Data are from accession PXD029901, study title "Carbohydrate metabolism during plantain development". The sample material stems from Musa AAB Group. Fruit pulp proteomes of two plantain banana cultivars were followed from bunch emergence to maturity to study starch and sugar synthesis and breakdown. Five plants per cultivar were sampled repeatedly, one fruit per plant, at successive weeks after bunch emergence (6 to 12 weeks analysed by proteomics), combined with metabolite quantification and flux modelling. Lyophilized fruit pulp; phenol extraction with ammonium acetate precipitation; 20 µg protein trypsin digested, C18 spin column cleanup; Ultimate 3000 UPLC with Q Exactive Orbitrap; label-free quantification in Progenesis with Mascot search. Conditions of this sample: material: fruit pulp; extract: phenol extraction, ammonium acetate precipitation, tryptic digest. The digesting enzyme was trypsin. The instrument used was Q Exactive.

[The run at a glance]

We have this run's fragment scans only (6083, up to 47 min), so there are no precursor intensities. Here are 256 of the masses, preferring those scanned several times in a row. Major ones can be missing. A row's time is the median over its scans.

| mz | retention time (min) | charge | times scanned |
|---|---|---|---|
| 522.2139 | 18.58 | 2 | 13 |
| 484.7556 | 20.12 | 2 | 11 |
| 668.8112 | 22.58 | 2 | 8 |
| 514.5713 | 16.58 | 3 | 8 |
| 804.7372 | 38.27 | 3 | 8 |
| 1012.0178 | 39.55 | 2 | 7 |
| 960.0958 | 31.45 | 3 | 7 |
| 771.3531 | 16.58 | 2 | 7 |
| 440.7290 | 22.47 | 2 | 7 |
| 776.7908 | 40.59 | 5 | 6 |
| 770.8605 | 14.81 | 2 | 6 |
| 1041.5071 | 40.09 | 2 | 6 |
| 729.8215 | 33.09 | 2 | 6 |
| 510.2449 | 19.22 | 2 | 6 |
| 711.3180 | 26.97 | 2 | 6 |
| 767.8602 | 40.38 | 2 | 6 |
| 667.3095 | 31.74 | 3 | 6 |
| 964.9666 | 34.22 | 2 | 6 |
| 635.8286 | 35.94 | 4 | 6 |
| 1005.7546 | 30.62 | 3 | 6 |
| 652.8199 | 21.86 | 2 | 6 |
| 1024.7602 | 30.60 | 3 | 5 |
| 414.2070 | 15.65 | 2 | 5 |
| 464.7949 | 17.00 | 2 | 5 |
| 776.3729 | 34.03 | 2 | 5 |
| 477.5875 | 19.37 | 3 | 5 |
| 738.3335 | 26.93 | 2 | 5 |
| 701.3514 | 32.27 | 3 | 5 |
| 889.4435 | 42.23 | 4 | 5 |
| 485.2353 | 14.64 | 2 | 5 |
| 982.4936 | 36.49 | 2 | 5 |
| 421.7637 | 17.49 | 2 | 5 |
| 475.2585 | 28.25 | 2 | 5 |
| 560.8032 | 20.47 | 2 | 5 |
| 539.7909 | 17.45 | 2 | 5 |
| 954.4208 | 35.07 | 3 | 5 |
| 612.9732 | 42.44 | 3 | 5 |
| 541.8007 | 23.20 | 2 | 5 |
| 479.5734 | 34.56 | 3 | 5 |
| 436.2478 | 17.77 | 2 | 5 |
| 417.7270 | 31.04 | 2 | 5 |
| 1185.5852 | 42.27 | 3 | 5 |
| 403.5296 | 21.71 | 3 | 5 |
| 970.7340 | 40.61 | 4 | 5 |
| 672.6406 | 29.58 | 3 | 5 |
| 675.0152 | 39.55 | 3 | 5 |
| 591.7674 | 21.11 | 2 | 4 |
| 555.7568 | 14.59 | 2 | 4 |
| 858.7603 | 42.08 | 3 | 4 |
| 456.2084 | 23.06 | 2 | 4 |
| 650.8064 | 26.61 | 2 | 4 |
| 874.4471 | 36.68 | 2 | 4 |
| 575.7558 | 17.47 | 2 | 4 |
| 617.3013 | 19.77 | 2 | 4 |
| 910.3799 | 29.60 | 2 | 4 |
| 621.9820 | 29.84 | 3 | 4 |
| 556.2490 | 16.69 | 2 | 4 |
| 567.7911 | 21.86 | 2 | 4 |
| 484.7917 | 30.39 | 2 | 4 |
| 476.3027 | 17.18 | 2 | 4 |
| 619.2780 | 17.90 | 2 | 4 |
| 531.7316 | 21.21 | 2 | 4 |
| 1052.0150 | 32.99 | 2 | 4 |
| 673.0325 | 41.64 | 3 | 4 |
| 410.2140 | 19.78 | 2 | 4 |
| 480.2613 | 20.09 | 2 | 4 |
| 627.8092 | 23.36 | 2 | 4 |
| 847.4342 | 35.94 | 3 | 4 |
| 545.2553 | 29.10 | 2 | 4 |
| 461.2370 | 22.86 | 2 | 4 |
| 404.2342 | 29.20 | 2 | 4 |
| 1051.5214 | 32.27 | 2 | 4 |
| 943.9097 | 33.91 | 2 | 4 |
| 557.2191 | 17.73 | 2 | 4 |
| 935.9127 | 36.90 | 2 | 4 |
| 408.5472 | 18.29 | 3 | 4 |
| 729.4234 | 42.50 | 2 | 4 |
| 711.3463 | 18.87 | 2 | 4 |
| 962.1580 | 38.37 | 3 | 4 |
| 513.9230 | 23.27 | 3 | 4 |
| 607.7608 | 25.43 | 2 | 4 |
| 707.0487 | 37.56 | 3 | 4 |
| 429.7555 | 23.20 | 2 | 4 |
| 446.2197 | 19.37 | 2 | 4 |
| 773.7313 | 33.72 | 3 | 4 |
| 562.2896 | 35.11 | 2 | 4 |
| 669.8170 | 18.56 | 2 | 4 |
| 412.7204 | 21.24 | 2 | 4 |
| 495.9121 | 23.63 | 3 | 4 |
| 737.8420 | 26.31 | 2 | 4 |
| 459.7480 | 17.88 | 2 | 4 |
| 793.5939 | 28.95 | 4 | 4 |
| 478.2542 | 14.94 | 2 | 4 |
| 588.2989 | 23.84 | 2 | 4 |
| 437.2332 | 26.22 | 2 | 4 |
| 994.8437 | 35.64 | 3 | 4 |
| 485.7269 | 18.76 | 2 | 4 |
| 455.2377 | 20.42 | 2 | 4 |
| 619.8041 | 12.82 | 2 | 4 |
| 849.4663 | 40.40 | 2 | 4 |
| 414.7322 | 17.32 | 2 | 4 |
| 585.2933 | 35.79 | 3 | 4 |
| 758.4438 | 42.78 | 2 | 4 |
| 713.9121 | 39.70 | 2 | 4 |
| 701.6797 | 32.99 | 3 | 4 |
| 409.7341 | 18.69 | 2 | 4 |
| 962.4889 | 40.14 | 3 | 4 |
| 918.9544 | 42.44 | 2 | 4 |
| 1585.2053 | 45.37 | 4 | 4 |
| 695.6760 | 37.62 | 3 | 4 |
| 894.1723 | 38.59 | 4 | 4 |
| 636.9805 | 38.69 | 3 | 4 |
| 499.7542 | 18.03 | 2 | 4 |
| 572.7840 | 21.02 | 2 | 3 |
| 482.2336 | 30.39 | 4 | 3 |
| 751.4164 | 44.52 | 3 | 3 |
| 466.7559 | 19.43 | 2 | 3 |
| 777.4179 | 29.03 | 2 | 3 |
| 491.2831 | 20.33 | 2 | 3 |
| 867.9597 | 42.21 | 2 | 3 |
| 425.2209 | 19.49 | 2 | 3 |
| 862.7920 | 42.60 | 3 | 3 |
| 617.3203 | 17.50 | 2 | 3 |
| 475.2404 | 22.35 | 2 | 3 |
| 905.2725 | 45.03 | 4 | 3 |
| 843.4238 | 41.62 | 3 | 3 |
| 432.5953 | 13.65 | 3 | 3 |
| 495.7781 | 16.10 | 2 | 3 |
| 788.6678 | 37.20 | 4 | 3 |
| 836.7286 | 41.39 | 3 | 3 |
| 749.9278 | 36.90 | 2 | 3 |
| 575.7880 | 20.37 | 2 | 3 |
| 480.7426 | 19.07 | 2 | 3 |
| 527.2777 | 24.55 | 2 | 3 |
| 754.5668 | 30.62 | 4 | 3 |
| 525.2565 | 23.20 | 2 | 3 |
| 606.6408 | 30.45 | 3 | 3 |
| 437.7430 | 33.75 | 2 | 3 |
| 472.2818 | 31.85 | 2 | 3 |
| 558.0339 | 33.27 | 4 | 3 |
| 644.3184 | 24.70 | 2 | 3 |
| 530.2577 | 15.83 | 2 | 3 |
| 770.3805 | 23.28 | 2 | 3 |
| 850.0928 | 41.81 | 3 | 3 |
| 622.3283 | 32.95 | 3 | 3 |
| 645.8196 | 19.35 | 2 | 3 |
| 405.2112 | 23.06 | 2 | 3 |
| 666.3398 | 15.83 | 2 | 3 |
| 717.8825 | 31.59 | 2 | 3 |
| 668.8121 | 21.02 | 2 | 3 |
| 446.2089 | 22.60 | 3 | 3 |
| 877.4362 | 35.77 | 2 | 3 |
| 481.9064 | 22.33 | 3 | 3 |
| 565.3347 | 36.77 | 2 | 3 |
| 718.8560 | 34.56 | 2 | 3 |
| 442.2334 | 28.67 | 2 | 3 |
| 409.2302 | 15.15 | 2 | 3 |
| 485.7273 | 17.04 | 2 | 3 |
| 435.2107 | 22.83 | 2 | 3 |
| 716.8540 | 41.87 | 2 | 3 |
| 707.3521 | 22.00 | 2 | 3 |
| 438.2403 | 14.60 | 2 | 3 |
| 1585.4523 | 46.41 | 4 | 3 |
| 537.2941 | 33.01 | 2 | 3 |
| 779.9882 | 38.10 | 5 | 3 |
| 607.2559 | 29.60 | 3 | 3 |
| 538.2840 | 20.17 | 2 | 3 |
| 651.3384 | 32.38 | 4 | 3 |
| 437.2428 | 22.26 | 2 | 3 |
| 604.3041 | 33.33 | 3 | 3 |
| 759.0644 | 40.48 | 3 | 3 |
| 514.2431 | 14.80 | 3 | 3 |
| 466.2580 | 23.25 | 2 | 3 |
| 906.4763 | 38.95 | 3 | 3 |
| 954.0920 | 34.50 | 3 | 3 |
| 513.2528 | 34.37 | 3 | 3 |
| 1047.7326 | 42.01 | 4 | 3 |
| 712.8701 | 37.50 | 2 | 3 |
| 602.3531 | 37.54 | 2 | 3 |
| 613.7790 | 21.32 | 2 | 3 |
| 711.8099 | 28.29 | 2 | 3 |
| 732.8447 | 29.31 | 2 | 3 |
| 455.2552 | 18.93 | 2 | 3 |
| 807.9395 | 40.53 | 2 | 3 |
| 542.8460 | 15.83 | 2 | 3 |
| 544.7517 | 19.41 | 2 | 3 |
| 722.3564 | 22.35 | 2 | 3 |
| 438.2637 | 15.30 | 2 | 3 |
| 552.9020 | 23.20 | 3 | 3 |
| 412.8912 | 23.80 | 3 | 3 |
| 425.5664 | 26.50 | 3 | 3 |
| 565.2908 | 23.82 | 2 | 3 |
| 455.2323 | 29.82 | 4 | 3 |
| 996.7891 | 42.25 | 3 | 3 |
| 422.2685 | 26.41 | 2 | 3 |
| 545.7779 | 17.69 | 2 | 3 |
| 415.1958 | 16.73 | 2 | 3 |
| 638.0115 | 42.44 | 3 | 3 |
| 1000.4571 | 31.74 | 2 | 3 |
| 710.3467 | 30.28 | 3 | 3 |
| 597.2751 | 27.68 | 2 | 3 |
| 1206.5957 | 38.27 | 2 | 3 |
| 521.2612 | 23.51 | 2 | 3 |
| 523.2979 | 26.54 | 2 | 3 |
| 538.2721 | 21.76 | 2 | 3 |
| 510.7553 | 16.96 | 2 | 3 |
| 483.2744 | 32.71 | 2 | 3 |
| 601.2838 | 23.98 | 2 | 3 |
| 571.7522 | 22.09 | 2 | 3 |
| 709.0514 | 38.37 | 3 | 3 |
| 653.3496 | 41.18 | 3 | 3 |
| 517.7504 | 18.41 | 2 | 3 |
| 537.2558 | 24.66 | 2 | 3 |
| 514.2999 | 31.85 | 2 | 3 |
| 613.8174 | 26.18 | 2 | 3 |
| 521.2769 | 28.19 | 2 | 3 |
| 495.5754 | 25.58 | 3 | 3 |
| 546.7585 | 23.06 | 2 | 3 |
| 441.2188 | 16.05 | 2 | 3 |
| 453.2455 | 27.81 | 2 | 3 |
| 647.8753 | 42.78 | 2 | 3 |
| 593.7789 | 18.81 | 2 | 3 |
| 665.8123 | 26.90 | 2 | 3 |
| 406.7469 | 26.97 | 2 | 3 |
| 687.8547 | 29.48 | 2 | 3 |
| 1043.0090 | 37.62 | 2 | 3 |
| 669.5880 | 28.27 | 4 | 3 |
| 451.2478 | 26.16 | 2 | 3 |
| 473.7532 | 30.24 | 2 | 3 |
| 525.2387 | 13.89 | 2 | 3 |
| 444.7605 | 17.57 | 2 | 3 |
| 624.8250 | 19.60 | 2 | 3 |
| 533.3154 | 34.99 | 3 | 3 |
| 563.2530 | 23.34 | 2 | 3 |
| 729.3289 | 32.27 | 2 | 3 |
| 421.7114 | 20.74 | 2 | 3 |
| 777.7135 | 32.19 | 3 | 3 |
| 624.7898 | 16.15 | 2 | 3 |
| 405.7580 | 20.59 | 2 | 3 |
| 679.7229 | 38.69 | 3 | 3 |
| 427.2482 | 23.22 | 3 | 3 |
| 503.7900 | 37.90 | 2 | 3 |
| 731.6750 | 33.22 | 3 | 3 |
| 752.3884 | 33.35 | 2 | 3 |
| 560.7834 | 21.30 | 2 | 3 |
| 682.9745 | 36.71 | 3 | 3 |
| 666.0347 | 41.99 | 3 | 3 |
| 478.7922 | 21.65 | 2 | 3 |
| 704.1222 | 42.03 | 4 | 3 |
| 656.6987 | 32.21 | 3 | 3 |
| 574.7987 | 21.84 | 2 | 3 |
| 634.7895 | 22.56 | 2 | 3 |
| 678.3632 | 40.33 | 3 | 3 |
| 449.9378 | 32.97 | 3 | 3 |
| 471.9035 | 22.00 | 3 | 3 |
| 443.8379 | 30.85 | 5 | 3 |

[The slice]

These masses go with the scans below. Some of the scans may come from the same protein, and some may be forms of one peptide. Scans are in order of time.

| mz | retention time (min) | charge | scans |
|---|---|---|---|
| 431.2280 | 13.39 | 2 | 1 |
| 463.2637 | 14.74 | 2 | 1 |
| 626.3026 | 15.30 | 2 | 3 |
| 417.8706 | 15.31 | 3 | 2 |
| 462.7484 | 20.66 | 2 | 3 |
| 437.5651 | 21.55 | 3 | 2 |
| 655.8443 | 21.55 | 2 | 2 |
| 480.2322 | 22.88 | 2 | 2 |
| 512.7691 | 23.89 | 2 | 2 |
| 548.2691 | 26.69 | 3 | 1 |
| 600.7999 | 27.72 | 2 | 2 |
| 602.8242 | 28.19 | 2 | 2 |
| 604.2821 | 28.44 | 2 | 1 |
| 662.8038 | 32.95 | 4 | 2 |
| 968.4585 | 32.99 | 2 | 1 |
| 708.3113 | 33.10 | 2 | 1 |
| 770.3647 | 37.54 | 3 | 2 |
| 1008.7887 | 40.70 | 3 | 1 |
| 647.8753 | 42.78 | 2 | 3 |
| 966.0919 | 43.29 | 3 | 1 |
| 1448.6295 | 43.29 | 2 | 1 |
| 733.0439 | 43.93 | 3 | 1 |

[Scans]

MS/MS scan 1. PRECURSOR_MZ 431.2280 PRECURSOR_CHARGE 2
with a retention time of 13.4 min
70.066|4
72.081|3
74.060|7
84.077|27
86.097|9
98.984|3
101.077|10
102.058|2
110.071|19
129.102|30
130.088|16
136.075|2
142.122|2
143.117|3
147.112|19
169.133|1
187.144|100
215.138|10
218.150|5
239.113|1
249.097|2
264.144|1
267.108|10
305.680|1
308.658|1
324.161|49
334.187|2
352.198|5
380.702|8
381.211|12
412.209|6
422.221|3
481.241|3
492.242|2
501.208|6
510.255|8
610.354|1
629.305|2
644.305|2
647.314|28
Ion assignments: a1 74.06, Imm-L/I 86.10, Imm-H 110.07, y1-H2O 129.10, y1-NH3 130.09, Imm-Y 136.08, y1 147.11, a2 187.14, b2 215.14, y2 218.15, internal-HE-CO 239.11, internal-HE-H2O 249.10, internal-HE 267.11, y5++ 324.16, b3-H2O 334.19, b3 352.20, y6++ 380.70, y3 381.21, precursor-H2O++ 422.22, b4 481.24, y4-H2O 492.24, internal-HEYA 501.21, y4 510.26, y5-H2O 629.31, b5 644.31, y5 647.31
Candidate: TIHEYAK [99%]

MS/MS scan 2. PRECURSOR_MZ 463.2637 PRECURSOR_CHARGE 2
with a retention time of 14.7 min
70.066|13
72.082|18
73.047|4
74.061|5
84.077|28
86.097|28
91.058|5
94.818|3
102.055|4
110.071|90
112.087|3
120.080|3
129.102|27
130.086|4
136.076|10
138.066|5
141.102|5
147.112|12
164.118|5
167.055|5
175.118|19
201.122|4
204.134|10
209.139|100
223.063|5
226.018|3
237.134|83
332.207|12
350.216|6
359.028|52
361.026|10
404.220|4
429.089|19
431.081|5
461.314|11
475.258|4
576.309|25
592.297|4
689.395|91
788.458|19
Ion assignments: Imm-V 72.08, Imm-T 74.06, Imm-L/I 86.10, Imm-H 110.07, Imm-R-NH3 112.09, y1 175.12, a2 209.14, b2 237.13, b3-H2O 332.21, b3 350.22, y4 404.22, y5 475.26, y6 576.31, y7 689.40, y8 788.46
Candidate: HVITASAAR [99%]

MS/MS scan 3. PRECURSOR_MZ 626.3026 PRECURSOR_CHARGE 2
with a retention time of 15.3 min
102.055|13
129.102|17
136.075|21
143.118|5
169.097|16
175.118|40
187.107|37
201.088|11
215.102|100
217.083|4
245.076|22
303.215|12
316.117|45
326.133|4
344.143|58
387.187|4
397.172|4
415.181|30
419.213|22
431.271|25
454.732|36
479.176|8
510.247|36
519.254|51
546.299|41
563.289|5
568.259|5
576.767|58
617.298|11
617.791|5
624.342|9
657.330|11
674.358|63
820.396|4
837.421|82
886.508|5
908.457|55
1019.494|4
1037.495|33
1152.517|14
Ion assignments: Imm-E 102.06, Imm-Y 136.08, y1 175.12, a2 187.11, internal-EA 201.09, b2 215.10, internal-DE-CO 217.08, internal-DE 245.08, y2 303.22, b3-H2O 326.13, b3 344.14, a4 387.19, b4-H2O 397.17, b4 415.18, y6++ 419.21, y3 431.27, y7++ 454.73, internal-DEAY 479.18, y8-H2O++ 510.25, y8++ 519.25, y4 546.30, y9-NH3++ 568.26, y9++ 576.77, precursor-H2O++ 617.30, precursor-NH3++ 617.79, y5-NH3 657.33, y5 674.36, y6-NH3 820.40, y6 837.42, y7 908.46, y8-H2O 1019.49, y8 1037.50, y9 1152.52
Candidate: VDEAYQDQKR [99%]

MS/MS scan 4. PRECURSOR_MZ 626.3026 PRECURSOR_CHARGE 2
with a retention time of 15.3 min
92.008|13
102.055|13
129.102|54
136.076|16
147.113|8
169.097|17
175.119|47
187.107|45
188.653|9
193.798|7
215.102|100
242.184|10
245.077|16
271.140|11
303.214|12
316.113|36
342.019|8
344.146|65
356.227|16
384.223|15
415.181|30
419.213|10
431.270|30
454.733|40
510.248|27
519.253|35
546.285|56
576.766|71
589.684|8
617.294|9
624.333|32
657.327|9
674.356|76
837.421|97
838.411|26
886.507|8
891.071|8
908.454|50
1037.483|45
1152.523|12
The same precursor as scan 3 and at about the same time. Recurring here: scan 3's y5, y6, y6++, y7, y7++, y8++, y9 and y9++.
Ion assignments: Imm-E 102.06, Imm-Y 136.08, y1 175.12, a2 187.11, b2 215.10, internal-DE 245.08, y2 303.21, internal-DEA 316.11, b3 344.15, b4 415.18, y6++ 419.21, y3 431.27, y7++ 454.73, y8-H2O++ 510.25, y8++ 519.25, y9++ 576.77, precursor-H2O++ 617.29, y5-NH3 657.33, y5 674.36, y6 837.42, y7 908.45, y9 1152.52
Candidate: VDEAYQDQKR [99%]

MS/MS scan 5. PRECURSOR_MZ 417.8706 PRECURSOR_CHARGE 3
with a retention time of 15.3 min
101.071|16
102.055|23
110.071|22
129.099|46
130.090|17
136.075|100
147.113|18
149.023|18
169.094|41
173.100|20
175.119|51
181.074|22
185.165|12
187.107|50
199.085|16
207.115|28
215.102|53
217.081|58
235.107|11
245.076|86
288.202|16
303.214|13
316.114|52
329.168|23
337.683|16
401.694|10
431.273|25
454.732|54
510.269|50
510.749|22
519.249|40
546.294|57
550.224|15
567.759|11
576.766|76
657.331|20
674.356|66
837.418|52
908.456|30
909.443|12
The same neutral mass as scan 3, in a different charge state and at about the same time. Recurring here: scan 3's y3, y4, y5, y6, y7, y7++, y8++ and y9++.
Ion assignments: Imm-Q 101.07, Imm-E 102.06, Imm-Y 136.08, y1 175.12, a2 187.11, b2 215.10, internal-DE-CO 217.08, internal-AY 235.11, internal-DE 245.08, y2 303.21, internal-DEA 316.11, y5-NH3++ 329.17, y5++ 337.68, y3 431.27, y7++ 454.73, y8++ 519.25, y4 546.29, y9-H2O++ 567.76, y9++ 576.77, y5-NH3 657.33, y5 674.36, y6 837.42, y7 908.46
Candidate: VDEAYQDQKR [99%]

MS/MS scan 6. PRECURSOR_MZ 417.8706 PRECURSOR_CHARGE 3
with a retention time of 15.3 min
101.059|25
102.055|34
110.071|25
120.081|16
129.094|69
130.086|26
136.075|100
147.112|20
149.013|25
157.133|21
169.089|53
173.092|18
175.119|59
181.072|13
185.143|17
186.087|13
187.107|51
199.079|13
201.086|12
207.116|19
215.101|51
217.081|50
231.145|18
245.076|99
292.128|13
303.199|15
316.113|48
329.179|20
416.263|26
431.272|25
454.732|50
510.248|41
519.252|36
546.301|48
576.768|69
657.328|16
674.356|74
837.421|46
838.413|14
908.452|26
The same precursor as scan 5 and at about the same time. Recurring here: that scan's y3, y4, y5, y6, y7, y7++, y8++ and y9++.
Ion assignments: Imm-E 102.06, Imm-Y 136.08, internal-EA-CO 173.09, y1 175.12, a2 187.11, internal-EA 201.09, b2 215.10, internal-DE-CO 217.08, internal-DE 245.08, internal-YQ 292.13, internal-DEA 316.11, y3 431.27, y7++ 454.73, y8-H2O++ 510.25, y8++ 519.25, y4 546.30, y9++ 576.77, y5-NH3 657.33, y5 674.36, y6 837.42, y7 908.45
Candidate: VDEAYQDQKR [99%]

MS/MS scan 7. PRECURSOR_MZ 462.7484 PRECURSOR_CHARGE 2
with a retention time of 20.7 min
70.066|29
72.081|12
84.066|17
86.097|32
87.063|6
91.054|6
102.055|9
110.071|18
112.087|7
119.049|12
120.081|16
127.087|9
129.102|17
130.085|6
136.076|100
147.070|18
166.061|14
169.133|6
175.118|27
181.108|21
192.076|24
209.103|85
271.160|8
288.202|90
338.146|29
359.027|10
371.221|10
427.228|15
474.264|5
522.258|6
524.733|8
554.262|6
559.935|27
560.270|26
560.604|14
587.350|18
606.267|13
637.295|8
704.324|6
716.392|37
Ion assignments: Imm-L/I 86.10, Imm-E 102.06, Imm-H 110.07, Imm-R-NH3 112.09, y1 175.12, a2 181.11, b2 209.10, y2 288.20, b3 338.15, y7++ 427.23, y4 474.26, y5 587.35, b6 637.30, y6 716.39
Candidate: AHEIADLR [99%]

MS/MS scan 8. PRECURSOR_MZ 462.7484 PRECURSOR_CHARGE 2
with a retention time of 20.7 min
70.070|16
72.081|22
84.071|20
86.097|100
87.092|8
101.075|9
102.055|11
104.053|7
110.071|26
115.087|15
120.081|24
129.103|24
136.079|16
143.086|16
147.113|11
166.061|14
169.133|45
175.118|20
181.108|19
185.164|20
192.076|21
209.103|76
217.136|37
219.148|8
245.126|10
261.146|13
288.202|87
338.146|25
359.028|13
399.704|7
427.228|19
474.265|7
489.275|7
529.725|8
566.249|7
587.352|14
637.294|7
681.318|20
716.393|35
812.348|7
Same precursor as scan 7 and at about the same time. The peaks in common include scan 7's b3, b6, y1, y2, y4, y5, y6 and y7++.
Ion assignments: Imm-L/I 86.10, Imm-E 102.06, Imm-H 110.07, y1 175.12, a2 181.11, b2 209.10, y2 288.20, b3 338.15, y7++ 427.23, y4 474.27, y5 587.35, b6 637.29, y6 716.39
Candidate: AHEIADLR [99%]

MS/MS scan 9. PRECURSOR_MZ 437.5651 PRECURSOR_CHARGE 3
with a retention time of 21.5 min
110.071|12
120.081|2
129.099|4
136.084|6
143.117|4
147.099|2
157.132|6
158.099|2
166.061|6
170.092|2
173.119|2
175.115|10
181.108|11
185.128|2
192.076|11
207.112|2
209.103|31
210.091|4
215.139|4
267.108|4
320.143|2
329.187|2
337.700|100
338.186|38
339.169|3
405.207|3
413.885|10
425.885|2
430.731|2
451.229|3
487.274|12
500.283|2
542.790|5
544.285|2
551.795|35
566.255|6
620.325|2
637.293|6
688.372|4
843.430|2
Compared with scan 7, this peptide measures about 386.19 Da heavier. The peaks in common include that scan's b2 and b6. Shifted by that mass, divided by the ion's charge: that scan's y7++ to 620.33 (y10++ here).
Ion assignments: Imm-H 110.07, internal-IA-CO 157.13, a2 181.11, internal-IA 185.13, b2 209.10, internal-HE 267.11, y5-NH3++ 329.19, y5++ 337.70, y3 405.21, y10+++ 413.89, y7++ 430.73, b4 451.23, y8++ 487.27, internal-LRTE 500.28, y9-H2O++ 542.79, y4-NH3 544.29, y9++ 551.80, y10++ 620.33, b6 637.29, y7-NH3 843.43
Candidate: AHEIADLRTER [99%]

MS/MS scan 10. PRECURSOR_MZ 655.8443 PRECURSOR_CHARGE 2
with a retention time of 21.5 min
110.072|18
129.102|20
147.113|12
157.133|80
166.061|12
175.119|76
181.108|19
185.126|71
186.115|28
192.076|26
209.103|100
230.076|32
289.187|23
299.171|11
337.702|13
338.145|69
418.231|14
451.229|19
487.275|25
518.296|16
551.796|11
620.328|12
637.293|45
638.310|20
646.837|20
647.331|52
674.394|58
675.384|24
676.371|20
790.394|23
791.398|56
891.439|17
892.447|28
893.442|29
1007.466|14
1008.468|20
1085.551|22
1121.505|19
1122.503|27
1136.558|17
Same neutral mass as scan 9, in a different charge state and at about the same time. Shared peaks include scan 9's b2, b4, b6, y5++, y8++, y9++ and y10++.
Ion assignments: Imm-H 110.07, y1 175.12, a2 181.11, b2 209.10, y5++ 337.70, b3 338.15, b4 451.23, y8++ 487.28, y9++ 551.80, y10++ 620.33, b6 637.29, precursor-H2O++ 646.84, precursor-NH3++ 647.33, y5 674.39, y9-NH3 1085.55, b10 1136.56
Candidate: AHEIADLRTER [99%]

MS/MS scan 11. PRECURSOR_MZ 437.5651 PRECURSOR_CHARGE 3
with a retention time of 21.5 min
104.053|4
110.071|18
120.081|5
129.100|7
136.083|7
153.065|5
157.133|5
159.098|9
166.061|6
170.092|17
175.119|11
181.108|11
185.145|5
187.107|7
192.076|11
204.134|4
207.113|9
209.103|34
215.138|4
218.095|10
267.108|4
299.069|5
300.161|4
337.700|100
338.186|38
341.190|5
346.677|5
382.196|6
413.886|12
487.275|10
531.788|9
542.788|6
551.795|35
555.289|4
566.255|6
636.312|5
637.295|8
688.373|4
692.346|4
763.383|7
The same precursor as scan 9 and at about the same time. Shared peaks include scan 9's b2, b6, y5++, y8++, y9++ and y10+++.
Ion assignments: Imm-H 110.07, y1 175.12, a2 181.11, b2 209.10, internal-HE 267.11, y5++ 337.70, y10+++ 413.89, y8++ 487.28, y9-H2O++ 542.79, y9++ 551.80, b6 637.30
Candidate: AHEIADLRTER [90%]

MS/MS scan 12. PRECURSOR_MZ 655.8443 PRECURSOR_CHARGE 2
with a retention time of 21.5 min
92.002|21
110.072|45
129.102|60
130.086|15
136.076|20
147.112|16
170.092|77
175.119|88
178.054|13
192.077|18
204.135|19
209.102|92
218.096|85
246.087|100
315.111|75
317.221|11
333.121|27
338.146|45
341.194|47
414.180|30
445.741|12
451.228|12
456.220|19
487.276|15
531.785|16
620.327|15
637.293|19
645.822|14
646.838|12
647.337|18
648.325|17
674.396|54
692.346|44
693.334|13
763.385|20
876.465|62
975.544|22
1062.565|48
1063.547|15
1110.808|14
The same precursor as scan 10 and at about the same time. Shared peaks include scan 10's b2, b3, b4, b6, y1, y5, y8++ and y10++.
Ion assignments: Imm-H 110.07, y1 175.12, b2 209.10, b3 338.15, b4 451.23, y8++ 487.28, y10++ 620.33, b6 637.29, precursor-H2O++ 646.84, precursor-NH3++ 647.34, y5 674.40
Candidate: AHEIADLRTER [99%]

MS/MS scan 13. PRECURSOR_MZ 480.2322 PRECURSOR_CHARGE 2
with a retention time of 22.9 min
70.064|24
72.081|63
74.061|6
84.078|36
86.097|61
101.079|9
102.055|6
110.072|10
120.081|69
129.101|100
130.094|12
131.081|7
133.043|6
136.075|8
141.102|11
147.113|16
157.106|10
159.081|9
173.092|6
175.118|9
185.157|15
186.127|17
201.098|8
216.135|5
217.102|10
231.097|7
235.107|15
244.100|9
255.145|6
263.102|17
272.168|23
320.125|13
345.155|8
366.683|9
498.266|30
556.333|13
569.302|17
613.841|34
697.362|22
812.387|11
Ion assignments: Imm-P 70.06, Imm-E 102.06, Imm-F 120.08, y1 175.12, a2 235.11, y2-NH3 255.15, b2 263.10, y2 272.17, b3 320.13, y4 498.27, y5 569.30, y7 697.36, y8 812.39
Candidate: FDGAAPEPR [99%]

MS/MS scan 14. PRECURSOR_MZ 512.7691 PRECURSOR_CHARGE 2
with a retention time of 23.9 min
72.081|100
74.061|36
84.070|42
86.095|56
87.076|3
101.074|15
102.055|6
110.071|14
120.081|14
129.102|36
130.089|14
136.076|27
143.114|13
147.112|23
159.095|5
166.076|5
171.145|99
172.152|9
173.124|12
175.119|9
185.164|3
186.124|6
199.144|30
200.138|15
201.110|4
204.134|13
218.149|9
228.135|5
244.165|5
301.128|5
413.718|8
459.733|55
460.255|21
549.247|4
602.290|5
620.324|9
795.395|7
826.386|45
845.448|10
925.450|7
Ion assignments: Imm-V 72.08, Imm-T 74.06, Imm-E 102.06, Imm-F 120.08, y1-H2O 129.10, y1 147.11, b2 199.14, y2-H2O 200.14, y2 218.15, y8 826.39, y9 925.45
Candidate: VVGSSTFEAK [90%]

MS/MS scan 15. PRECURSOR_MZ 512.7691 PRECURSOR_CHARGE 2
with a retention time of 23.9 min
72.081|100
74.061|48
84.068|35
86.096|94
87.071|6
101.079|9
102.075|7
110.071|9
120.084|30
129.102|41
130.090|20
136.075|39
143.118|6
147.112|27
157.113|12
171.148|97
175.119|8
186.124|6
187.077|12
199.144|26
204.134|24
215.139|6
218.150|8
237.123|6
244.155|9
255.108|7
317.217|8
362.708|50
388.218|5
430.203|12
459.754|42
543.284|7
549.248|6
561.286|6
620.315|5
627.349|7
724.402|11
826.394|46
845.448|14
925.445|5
Same precursor as scan 14 and at about the same time. Recurring here: scan 14's b2, y1, y2 and y8.
Ion assignments: Imm-V 72.08, Imm-T 74.06, y1-H2O 129.10, y1 147.11, a2 171.15, b2 199.14, y2 218.15, y8 826.39
Candidate: VVGSSTFEAK [90%]

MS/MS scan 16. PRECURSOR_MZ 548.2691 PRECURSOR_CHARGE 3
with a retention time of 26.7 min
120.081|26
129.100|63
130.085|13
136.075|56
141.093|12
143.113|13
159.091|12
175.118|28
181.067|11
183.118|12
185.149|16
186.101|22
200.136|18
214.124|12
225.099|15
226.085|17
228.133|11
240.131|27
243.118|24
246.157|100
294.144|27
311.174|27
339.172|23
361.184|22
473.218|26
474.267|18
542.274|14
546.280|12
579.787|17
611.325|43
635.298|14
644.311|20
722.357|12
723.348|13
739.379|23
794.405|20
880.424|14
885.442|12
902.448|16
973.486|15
Ion assignments: Imm-Y 136.08, y1 175.12, b2-H2O 225.10, b2-NH3 226.09, internal-NI 228.13, y2 246.16, y3 361.18, y4 474.27, internal-YQHI 542.27, y10++ 579.79, y5 611.33, y11-H2O++ 635.30, y11++ 644.31, y6-NH3 722.36, b7-H2O 723.35, y6 739.38, y7 902.45, y8 973.49
Candidate: QNIEGQAYQHIDAR [99%]

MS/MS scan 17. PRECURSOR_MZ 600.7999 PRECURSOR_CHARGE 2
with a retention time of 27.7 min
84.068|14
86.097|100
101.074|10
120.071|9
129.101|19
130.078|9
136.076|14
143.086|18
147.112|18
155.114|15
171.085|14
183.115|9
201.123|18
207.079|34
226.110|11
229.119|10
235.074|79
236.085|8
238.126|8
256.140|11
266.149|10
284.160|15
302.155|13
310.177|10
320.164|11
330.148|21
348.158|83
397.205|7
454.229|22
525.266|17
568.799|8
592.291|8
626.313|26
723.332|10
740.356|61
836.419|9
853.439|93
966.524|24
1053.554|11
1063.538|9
Ion assignments: Imm-L/I 86.10, y1-H2O 129.10, Imm-Y 136.08, y1 147.11, internal-SI-H2O 183.12, internal-SI 201.12, a2 207.08, b2 235.07, b3-CH4SO 284.16, y2 310.18, a3 320.16, b3-H2O 330.15, b3 348.16, y3 397.21, y4 454.23, y5 525.27, precursor-CH4SO++ 568.80, precursor-NH3++ 592.29, y6 626.31, y7-NH3 723.33, y7 740.36, y8-NH3 836.42, y8 853.44, y9 966.52, y10 1053.55
Candidate: M(ox)SILNTAGSYK [99%]

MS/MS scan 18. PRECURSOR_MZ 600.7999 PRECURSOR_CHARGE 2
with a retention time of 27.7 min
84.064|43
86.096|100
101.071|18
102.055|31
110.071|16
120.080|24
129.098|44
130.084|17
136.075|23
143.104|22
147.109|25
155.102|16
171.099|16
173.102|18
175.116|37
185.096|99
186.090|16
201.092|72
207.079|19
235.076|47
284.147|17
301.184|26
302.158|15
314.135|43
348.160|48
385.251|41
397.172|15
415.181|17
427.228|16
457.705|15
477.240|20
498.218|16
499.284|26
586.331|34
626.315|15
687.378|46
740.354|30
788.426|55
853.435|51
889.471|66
Same precursor as scan 17 and at about the same time. The peaks in common include scan 17's b2, b3, y6, y7 and y8.
Ion assignments: Imm-L/I 86.10, y1-NH3 130.08, Imm-Y 136.08, a2 207.08, b2 235.08, b3 348.16, y8++ 427.23, y6 626.32, y7 740.35, y8 853.44
Candidate: M(ox)SILNTAGSYK [90%]

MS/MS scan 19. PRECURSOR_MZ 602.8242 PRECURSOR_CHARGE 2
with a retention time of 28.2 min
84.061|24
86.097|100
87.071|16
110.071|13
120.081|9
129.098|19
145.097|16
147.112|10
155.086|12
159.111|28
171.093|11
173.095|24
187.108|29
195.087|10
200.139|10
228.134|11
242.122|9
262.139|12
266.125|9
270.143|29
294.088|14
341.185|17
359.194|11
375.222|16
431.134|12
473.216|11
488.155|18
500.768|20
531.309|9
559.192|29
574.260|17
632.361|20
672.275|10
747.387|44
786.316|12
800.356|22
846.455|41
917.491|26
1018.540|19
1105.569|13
Ion assignments: y1 147.11, a2 159.11, b2 187.11, y2 262.14, b3-H2O 270.14, y9-H2O++ 500.77, y8 917.49, y9 1018.54, y10 1105.57
Candidate: VSTVEAVKEDK [85%]

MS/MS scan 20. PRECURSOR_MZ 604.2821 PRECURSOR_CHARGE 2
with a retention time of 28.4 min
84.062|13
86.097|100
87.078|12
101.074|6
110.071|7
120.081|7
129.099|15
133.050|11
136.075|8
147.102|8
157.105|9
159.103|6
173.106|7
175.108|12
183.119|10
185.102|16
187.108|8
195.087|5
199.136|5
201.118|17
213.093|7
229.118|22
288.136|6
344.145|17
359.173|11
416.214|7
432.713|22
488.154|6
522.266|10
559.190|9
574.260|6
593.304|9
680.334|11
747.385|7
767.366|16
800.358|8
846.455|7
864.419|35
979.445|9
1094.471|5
Ion assignments: Imm-L/I 86.10, Imm-F 120.08, b2 229.12, b3 344.15, y8++ 432.71, y4 522.27, y5 593.30, y6 680.33, y7 767.37, y8 864.42, y9 979.45, y10 1094.47
Candidate: LDDPSSAAFER [99%]

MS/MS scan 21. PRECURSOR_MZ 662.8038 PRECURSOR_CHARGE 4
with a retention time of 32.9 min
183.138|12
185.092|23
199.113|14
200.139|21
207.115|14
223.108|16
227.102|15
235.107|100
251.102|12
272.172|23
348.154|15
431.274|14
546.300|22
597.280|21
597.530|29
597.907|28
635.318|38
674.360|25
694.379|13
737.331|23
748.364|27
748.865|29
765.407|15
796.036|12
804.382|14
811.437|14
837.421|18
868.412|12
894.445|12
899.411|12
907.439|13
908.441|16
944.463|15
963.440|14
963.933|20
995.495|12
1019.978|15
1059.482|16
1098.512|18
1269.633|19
Compared with scan 3, this peptide measures about 1396.60 Da heavier. Recurring here: that scan's y3, y4, y5 and y6.
Ion assignments: a2 235.11, internal-PSY 348.15, y3 431.27, y4 546.30, y19++++ 597.28, y19++++ M+1 597.53, y5 674.36, y19+++ 796.04, y6 837.42, y15++ 963.44, y16++ 1019.98
Candidate: DFPSYLEC(cam)QEKVDEAYQDQKR [90%]

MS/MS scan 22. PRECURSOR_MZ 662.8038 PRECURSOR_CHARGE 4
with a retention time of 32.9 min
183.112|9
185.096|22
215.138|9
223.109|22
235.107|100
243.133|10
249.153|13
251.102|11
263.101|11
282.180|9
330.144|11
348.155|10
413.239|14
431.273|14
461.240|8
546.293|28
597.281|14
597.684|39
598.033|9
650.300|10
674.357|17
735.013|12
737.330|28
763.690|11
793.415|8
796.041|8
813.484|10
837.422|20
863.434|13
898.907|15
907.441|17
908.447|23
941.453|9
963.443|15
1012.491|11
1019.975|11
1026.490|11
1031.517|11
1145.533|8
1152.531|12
The same precursor as scan 21 and at about the same time. The peaks in common include that scan's y3, y4, y5, y6, y15++, y16++, y19+++ and y19++++.
Ion assignments: internal-LE-CO 215.14, internal-SY-CO 223.11, a2 235.11, internal-LE 243.13, internal-SY 251.10, b2 263.10, internal-PSY-H2O 330.14, internal-PSY 348.16, y3 431.27, internal-PSYL 461.24, y4 546.29, y19++++ 597.28, y5 674.36, y18+++ 763.69, y19+++ 796.04, y6 837.42, y14++ 898.91, y7 908.45, y15++ 963.44, y16++ 1019.98, y9 1152.53
Candidate: DFPSYLEC(cam)QEKVDEAYQDQKR [99%]

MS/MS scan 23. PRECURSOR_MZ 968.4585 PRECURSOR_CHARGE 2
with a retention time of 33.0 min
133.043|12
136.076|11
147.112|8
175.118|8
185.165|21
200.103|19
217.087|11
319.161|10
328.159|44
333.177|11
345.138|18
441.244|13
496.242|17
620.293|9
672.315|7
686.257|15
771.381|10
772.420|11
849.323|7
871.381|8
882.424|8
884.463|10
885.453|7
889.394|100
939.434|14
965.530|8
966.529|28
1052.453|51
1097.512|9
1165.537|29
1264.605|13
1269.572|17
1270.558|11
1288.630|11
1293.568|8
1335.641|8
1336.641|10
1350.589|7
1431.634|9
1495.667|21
Ion assignments: no ion series assigned
Candidate: no reliable match

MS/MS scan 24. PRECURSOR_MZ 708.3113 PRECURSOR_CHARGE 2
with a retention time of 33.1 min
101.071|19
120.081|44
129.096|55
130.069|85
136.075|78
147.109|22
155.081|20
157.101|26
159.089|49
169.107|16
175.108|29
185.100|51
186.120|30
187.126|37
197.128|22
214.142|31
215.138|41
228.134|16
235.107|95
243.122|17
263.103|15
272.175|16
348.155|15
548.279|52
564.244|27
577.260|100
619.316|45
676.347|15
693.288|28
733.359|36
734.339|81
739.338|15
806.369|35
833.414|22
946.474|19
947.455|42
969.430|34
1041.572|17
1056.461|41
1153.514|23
Ion assignments: Imm-Q 101.07, Imm-F 120.08, Imm-Y 136.08, a2 235.11, b2 263.10, internal-PSY 348.16, y4 564.24, y9++ 577.26, y5 693.29, y6 806.37, y7 969.43, y8 1056.46, y9 1153.51
Candidate: DFPSYLEC(cam)QEK [99%]

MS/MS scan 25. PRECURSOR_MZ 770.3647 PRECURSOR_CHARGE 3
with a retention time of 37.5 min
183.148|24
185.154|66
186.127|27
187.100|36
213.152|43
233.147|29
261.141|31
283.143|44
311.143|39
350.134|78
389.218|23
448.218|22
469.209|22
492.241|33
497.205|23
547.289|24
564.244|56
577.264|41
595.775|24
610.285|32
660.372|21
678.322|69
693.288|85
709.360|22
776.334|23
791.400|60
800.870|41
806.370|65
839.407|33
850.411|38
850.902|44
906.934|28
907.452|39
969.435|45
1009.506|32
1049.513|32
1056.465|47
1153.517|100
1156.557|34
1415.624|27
Relative to scan 24, this peptide measures about 893.46 Da heavier. The peaks in common include that scan's y4, y5, y6, y7, y8, y9 and y9++. Shifted by that mass: scan 24's b2 to 1156.56 (b10 here).
Ion assignments: b3 350.13, internal-GKDF 448.22, a4 469.21, b4 497.21, y4 564.24, y9++ 577.26, b5 610.29, y5 693.29, b6 709.36, y13++ 800.87, y6 806.37, y14++ 850.41, y15++ 906.93, y7 969.44, b9 1009.51, y8 1056.47, y9 1153.52, b10 1156.56, y11 1415.62
Candidate: ADYFLVGKDFPSYLEC(cam)QEK [99%]

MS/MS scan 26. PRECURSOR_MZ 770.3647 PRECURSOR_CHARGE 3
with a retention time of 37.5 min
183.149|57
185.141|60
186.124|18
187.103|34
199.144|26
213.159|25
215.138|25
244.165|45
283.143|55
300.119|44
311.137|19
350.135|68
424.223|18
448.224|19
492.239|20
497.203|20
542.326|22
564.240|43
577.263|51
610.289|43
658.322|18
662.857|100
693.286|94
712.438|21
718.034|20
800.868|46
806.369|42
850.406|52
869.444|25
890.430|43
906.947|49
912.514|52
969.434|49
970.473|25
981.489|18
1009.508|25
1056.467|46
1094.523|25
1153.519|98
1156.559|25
The same precursor as scan 25 and at about the same time. Shared peaks include that scan's y6, y7, y8, y9, y9++, y13++, y14++ and y15++.
Ion assignments: internal-GK 186.12, internal-LV 213.16, internal-YF-CO 283.14, internal-YF 311.14, b3 350.14, internal-YFL 424.22, b4 497.20, y4 564.24, y9++ 577.26, b5 610.29, y5 693.29, y13++ 800.87, y6 806.37, y14++ 850.41, y15++ 906.95, y7 969.43, b9 1009.51, y8 1056.47, y9 1153.52, b10 1156.56
Candidate: ADYFLVGKDFPSYLEC(cam)QEK [99%]

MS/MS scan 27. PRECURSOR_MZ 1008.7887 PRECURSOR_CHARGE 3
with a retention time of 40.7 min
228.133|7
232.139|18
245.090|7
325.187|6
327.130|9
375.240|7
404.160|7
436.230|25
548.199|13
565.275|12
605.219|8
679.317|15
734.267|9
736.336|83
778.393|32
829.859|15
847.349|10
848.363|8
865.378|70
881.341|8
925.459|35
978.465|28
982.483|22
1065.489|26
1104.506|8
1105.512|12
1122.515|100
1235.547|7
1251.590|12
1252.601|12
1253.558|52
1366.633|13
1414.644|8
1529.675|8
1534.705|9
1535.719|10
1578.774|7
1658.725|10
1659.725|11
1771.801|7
Ion assignments: y2 232.14, internal-GPGD 327.13, b3 375.24, internal-VC(cam)SG 404.16, y4 436.23, internal-PGDYD 548.20, y5 565.28, b6 679.32, y7 736.34, b7 778.39, b15++ 829.86, y8-NH3 848.36, y8 865.38, b8 925.46, y9 978.47, b9 982.48, y10 1065.49, y11-H2O 1104.51, y11 1122.52, y12-H2O 1235.55, b12 1251.59, b12 M+1 1252.60, y12 1253.56, y13 1366.63, b13 1414.64, b14 1529.68, b15 1658.73, b15 M+1 1659.73, b16 1771.80
Candidate: KFVC(cam)SGVFGPGDYDELMGSLEGNEGFGR [99%]

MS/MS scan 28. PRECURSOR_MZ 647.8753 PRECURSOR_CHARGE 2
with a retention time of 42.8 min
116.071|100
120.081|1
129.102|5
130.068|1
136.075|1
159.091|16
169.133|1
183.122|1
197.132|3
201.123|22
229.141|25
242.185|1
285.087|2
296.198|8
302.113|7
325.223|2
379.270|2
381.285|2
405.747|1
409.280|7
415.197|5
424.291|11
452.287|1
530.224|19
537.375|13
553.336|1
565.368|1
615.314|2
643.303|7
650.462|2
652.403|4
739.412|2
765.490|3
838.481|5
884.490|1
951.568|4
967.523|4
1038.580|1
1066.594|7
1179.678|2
Ion assignments: y1 116.07, Imm-W 159.09, a2 201.12, internal-IK 242.19, internal-PVV 296.20, internal-WD 302.11, internal-KPV 325.22, y4-H2O 409.28, b3 415.20, internal-KPVV 424.29, b4 530.22, a5 615.31, b5 643.30, b8 967.52, b9 1066.59, b10 1179.68
Candidate: DIWDIKPVVLP [95%]; else DWIDIKPVVLP [5%]
The peaks leave doubt about the order of one residue pair.

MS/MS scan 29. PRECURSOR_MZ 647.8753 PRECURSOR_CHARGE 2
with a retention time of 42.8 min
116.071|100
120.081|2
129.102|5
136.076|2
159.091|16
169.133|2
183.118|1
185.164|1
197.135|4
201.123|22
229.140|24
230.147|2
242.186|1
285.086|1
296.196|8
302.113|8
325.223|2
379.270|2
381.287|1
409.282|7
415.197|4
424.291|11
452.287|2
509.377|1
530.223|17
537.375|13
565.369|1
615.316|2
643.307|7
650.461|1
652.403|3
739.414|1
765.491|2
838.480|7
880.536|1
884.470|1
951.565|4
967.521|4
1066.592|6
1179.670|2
The same precursor as scan 28 and at about the same time. Shared peaks include that scan's b3, b4, b5, b8, b9, b10 and y1.
Ion assignments: y1 116.07, Imm-W 159.09, a2 201.12, internal-IK 242.19, internal-PVV 296.20, internal-WD 302.11, internal-KPV 325.22, y4-H2O 409.28, b3 415.20, internal-KPVV 424.29, b4 530.22, a5 615.32, b5 643.31, b8 967.52, b9 1066.59, b10 1179.67
Candidate: DIWDIKPVVLP [95%]

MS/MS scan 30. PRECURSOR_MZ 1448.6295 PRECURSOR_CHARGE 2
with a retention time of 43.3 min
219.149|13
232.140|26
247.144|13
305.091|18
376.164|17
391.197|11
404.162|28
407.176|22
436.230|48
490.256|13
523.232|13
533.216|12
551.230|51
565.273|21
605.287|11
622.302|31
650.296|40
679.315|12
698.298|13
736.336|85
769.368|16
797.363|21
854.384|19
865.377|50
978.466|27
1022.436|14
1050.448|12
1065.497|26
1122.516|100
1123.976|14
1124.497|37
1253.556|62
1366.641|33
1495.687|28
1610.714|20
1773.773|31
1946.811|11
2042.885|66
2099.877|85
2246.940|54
Against scan 27, the neutral mass is about 128.10 Da lighter. The peaks in common include that scan's y5, y7, y8, y9, y10, y11, y12 and y13. Moved by the same mass: scan 27's b3 to 247.14 (b2 here), b6 to 551.23 (b5 here), b7 to 650.30 (b6 here), b8 to 797.36 (b7 here), b9 to 854.38 (b8 here).
Ion assignments: a2 219.15, y2 232.14, b2 247.14, internal-C(cam)SG 305.09, internal-SGVF 391.20, internal-VC(cam)SG 404.16, b3 407.18, y4 436.23, a5 523.23, b5-H2O 533.22, b5 551.23, y5 565.27, a6 622.30, b6 650.30, y6 679.32, y7 736.34, a7 769.37, b7 797.36, b8 854.38, y8 865.38, y9 978.47, y20++ 1050.45, y10 1065.50, y11 1122.52, y21++ 1123.98, y12 1253.56, y13 1366.64, y14 1495.69, y15 1610.71, y16 1773.77, y19 2042.89, y20 2099.88, y21 2246.94
Candidate: FVC(cam)SGVFGPGDYDELMGSLEGNEGFGR [99%]

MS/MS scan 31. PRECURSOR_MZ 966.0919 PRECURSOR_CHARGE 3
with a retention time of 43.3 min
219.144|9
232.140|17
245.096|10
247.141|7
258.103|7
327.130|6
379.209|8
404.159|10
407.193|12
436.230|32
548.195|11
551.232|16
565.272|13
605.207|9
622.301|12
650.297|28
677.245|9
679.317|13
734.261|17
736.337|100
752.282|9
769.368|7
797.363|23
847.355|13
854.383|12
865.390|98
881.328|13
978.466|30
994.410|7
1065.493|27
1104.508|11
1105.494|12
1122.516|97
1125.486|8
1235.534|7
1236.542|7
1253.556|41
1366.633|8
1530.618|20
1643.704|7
Same neutral mass as scan 30, at another charge and at about the same time. Recurring here: scan 30's y5, y6, y7, y9, y10, y11, y12 and y13.
Ion assignments: y2 232.14, b2 247.14, internal-GPGD 327.13, y3 379.21, internal-VC(cam)SG 404.16, y4 436.23, internal-PGDYD 548.20, b5 551.23, y5 565.27, a6 622.30, b6 650.30, internal-PGDYDE 677.25, y6 679.32, y7 736.34, a7 769.37, b7 797.36, b8 854.38, y9 978.47, y10 1065.49, y11-H2O 1104.51, y11 1122.52, y12-H2O 1235.53, y12-NH3 1236.54, y12 1253.56, y13 1366.63, b14 1530.62, b15 1643.70
Candidate: FVC(cam)SGVFGPGDYDELMGSLEGNEGFGR [99%]

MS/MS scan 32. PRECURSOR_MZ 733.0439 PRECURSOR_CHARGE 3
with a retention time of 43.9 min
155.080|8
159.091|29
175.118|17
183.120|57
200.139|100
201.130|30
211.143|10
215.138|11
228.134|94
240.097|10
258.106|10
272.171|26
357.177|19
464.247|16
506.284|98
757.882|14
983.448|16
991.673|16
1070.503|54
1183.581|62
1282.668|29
Ion assignments: y1 175.12, a2 200.14, b2 228.13, internal-EQ-H2O 240.10, internal-EQ 258.11, y2 272.17, b3 357.18, y4 506.28, y13++ 757.88, y9 1070.50, y10 1183.58
Candidate: NLEQVVTMVLSSFQDPHPR [99%]

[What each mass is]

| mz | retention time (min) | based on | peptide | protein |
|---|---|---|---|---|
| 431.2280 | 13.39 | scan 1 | TIHEYAK | Alpha-1,4 glucan phosphorylase (A0A804IYT3) |
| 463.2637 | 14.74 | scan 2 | HVITASAAR | HEAT repeat (A0A9E7FH79) |
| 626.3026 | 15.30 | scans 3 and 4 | VDEAYQDQKR | Alpha-1,4 glucan phosphorylase (A0A804IYT3) |
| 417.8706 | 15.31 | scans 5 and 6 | VDEAYQDQKR | Alpha-1,4 glucan phosphorylase (A0A804IYT3) |
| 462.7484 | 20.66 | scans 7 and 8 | AHEIADLR | Alpha-1,4 glucan phosphorylase (A0A804IYT3) |
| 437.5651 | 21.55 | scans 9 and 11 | AHEIADLRTER | Alpha-1,4 glucan phosphorylase (A0A804IYT3) |
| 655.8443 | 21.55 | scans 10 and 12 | AHEIADLRTER | Alpha-1,4 glucan phosphorylase (A0A804IYT3) |
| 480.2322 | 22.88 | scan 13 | FDGAAPEPR | Sulfurtransferase (A0A804KP28) |
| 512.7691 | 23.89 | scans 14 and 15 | VVGSSTFEAK | Sulfurtransferase (A0A804KP28) |
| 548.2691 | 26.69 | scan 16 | QNIEGQAYQHIDAR | Sulfurtransferase (A0A804KP28) |
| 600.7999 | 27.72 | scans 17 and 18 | M(ox)SILNTAGSYK | Alpha-1,4 glucan phosphorylase (A0A804IYT3) |
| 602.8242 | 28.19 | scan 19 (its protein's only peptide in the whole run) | VSTVEAVKEDK | (wild Malaysian banana) hypothetical protein (A0A8D7B741) (rests on one peptide) |
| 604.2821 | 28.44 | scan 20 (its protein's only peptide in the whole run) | LDDPSSAAFER | Permease family (A0A9E7FRC8) (rests on one peptide) |
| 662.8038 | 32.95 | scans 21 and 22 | DFPSYLEC(cam)QEKVDEAYQDQKR | Alpha-1,4 glucan phosphorylase (A0A804IYT3) |
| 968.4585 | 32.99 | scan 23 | unknown | - |
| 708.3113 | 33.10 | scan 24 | DFPSYLEC(cam)QEK | Alpha-1,4 glucan phosphorylase (A0A804IYT3) |
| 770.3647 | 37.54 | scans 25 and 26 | ADYFLVGKDFPSYLEC(cam)QEK | Alpha-1,4 glucan phosphorylase (A0A804IYT3) |
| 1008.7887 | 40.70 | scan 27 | KFVC(cam)SGVFGPGDYDELMGSLEGNEGFGR | Alpha-1,4 glucan phosphorylase (A0A804IYT3) |
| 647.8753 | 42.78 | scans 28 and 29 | DIWDIKPVVLP | Alpha-1,4 glucan phosphorylase (A0A804IYT3) |
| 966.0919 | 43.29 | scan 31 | FVC(cam)SGVFGPGDYDELMGSLEGNEGFGR | Alpha-1,4 glucan phosphorylase (A0A804IYT3) |
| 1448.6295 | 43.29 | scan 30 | FVC(cam)SGVFGPGDYDELMGSLEGNEGFGR | Alpha-1,4 glucan phosphorylase (A0A804IYT3) |
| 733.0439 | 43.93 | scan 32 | NLEQVVTMVLSSFQDPHPR | HEAT repeat (A0A9E7FH79) |

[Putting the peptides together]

- Scans 1, 3, 4, 5, 6, 7, 8, 9, 10, 11, 12, 17, 18, 21, 22, 24, 25, 26, 27, 28, 29, 30 and 31: 11 peptides of Alpha-1,4 glucan phosphorylase (GSMUA_145150.1, A0A804IYT3, Musa acuminata). These scans cover residues 879-889, 905-961, 965-975 and 981-998 of its 998 residues.
- Scans 2 and 32: 2 peptides of HEAT repeat (MUK42_30343, A0A9E7FH79, Musa troglodytarum). These scans cover residues 422-440 and 822-830 of its 1251 residues.
- Scans 13, 14, 15 and 16: 3 peptides of Sulfurtransferase (GSMUA_245370.1, A0A804KP28, Musa acuminata). These scans cover residues 235-244, 258-271 and 276-284 of its 377 residues.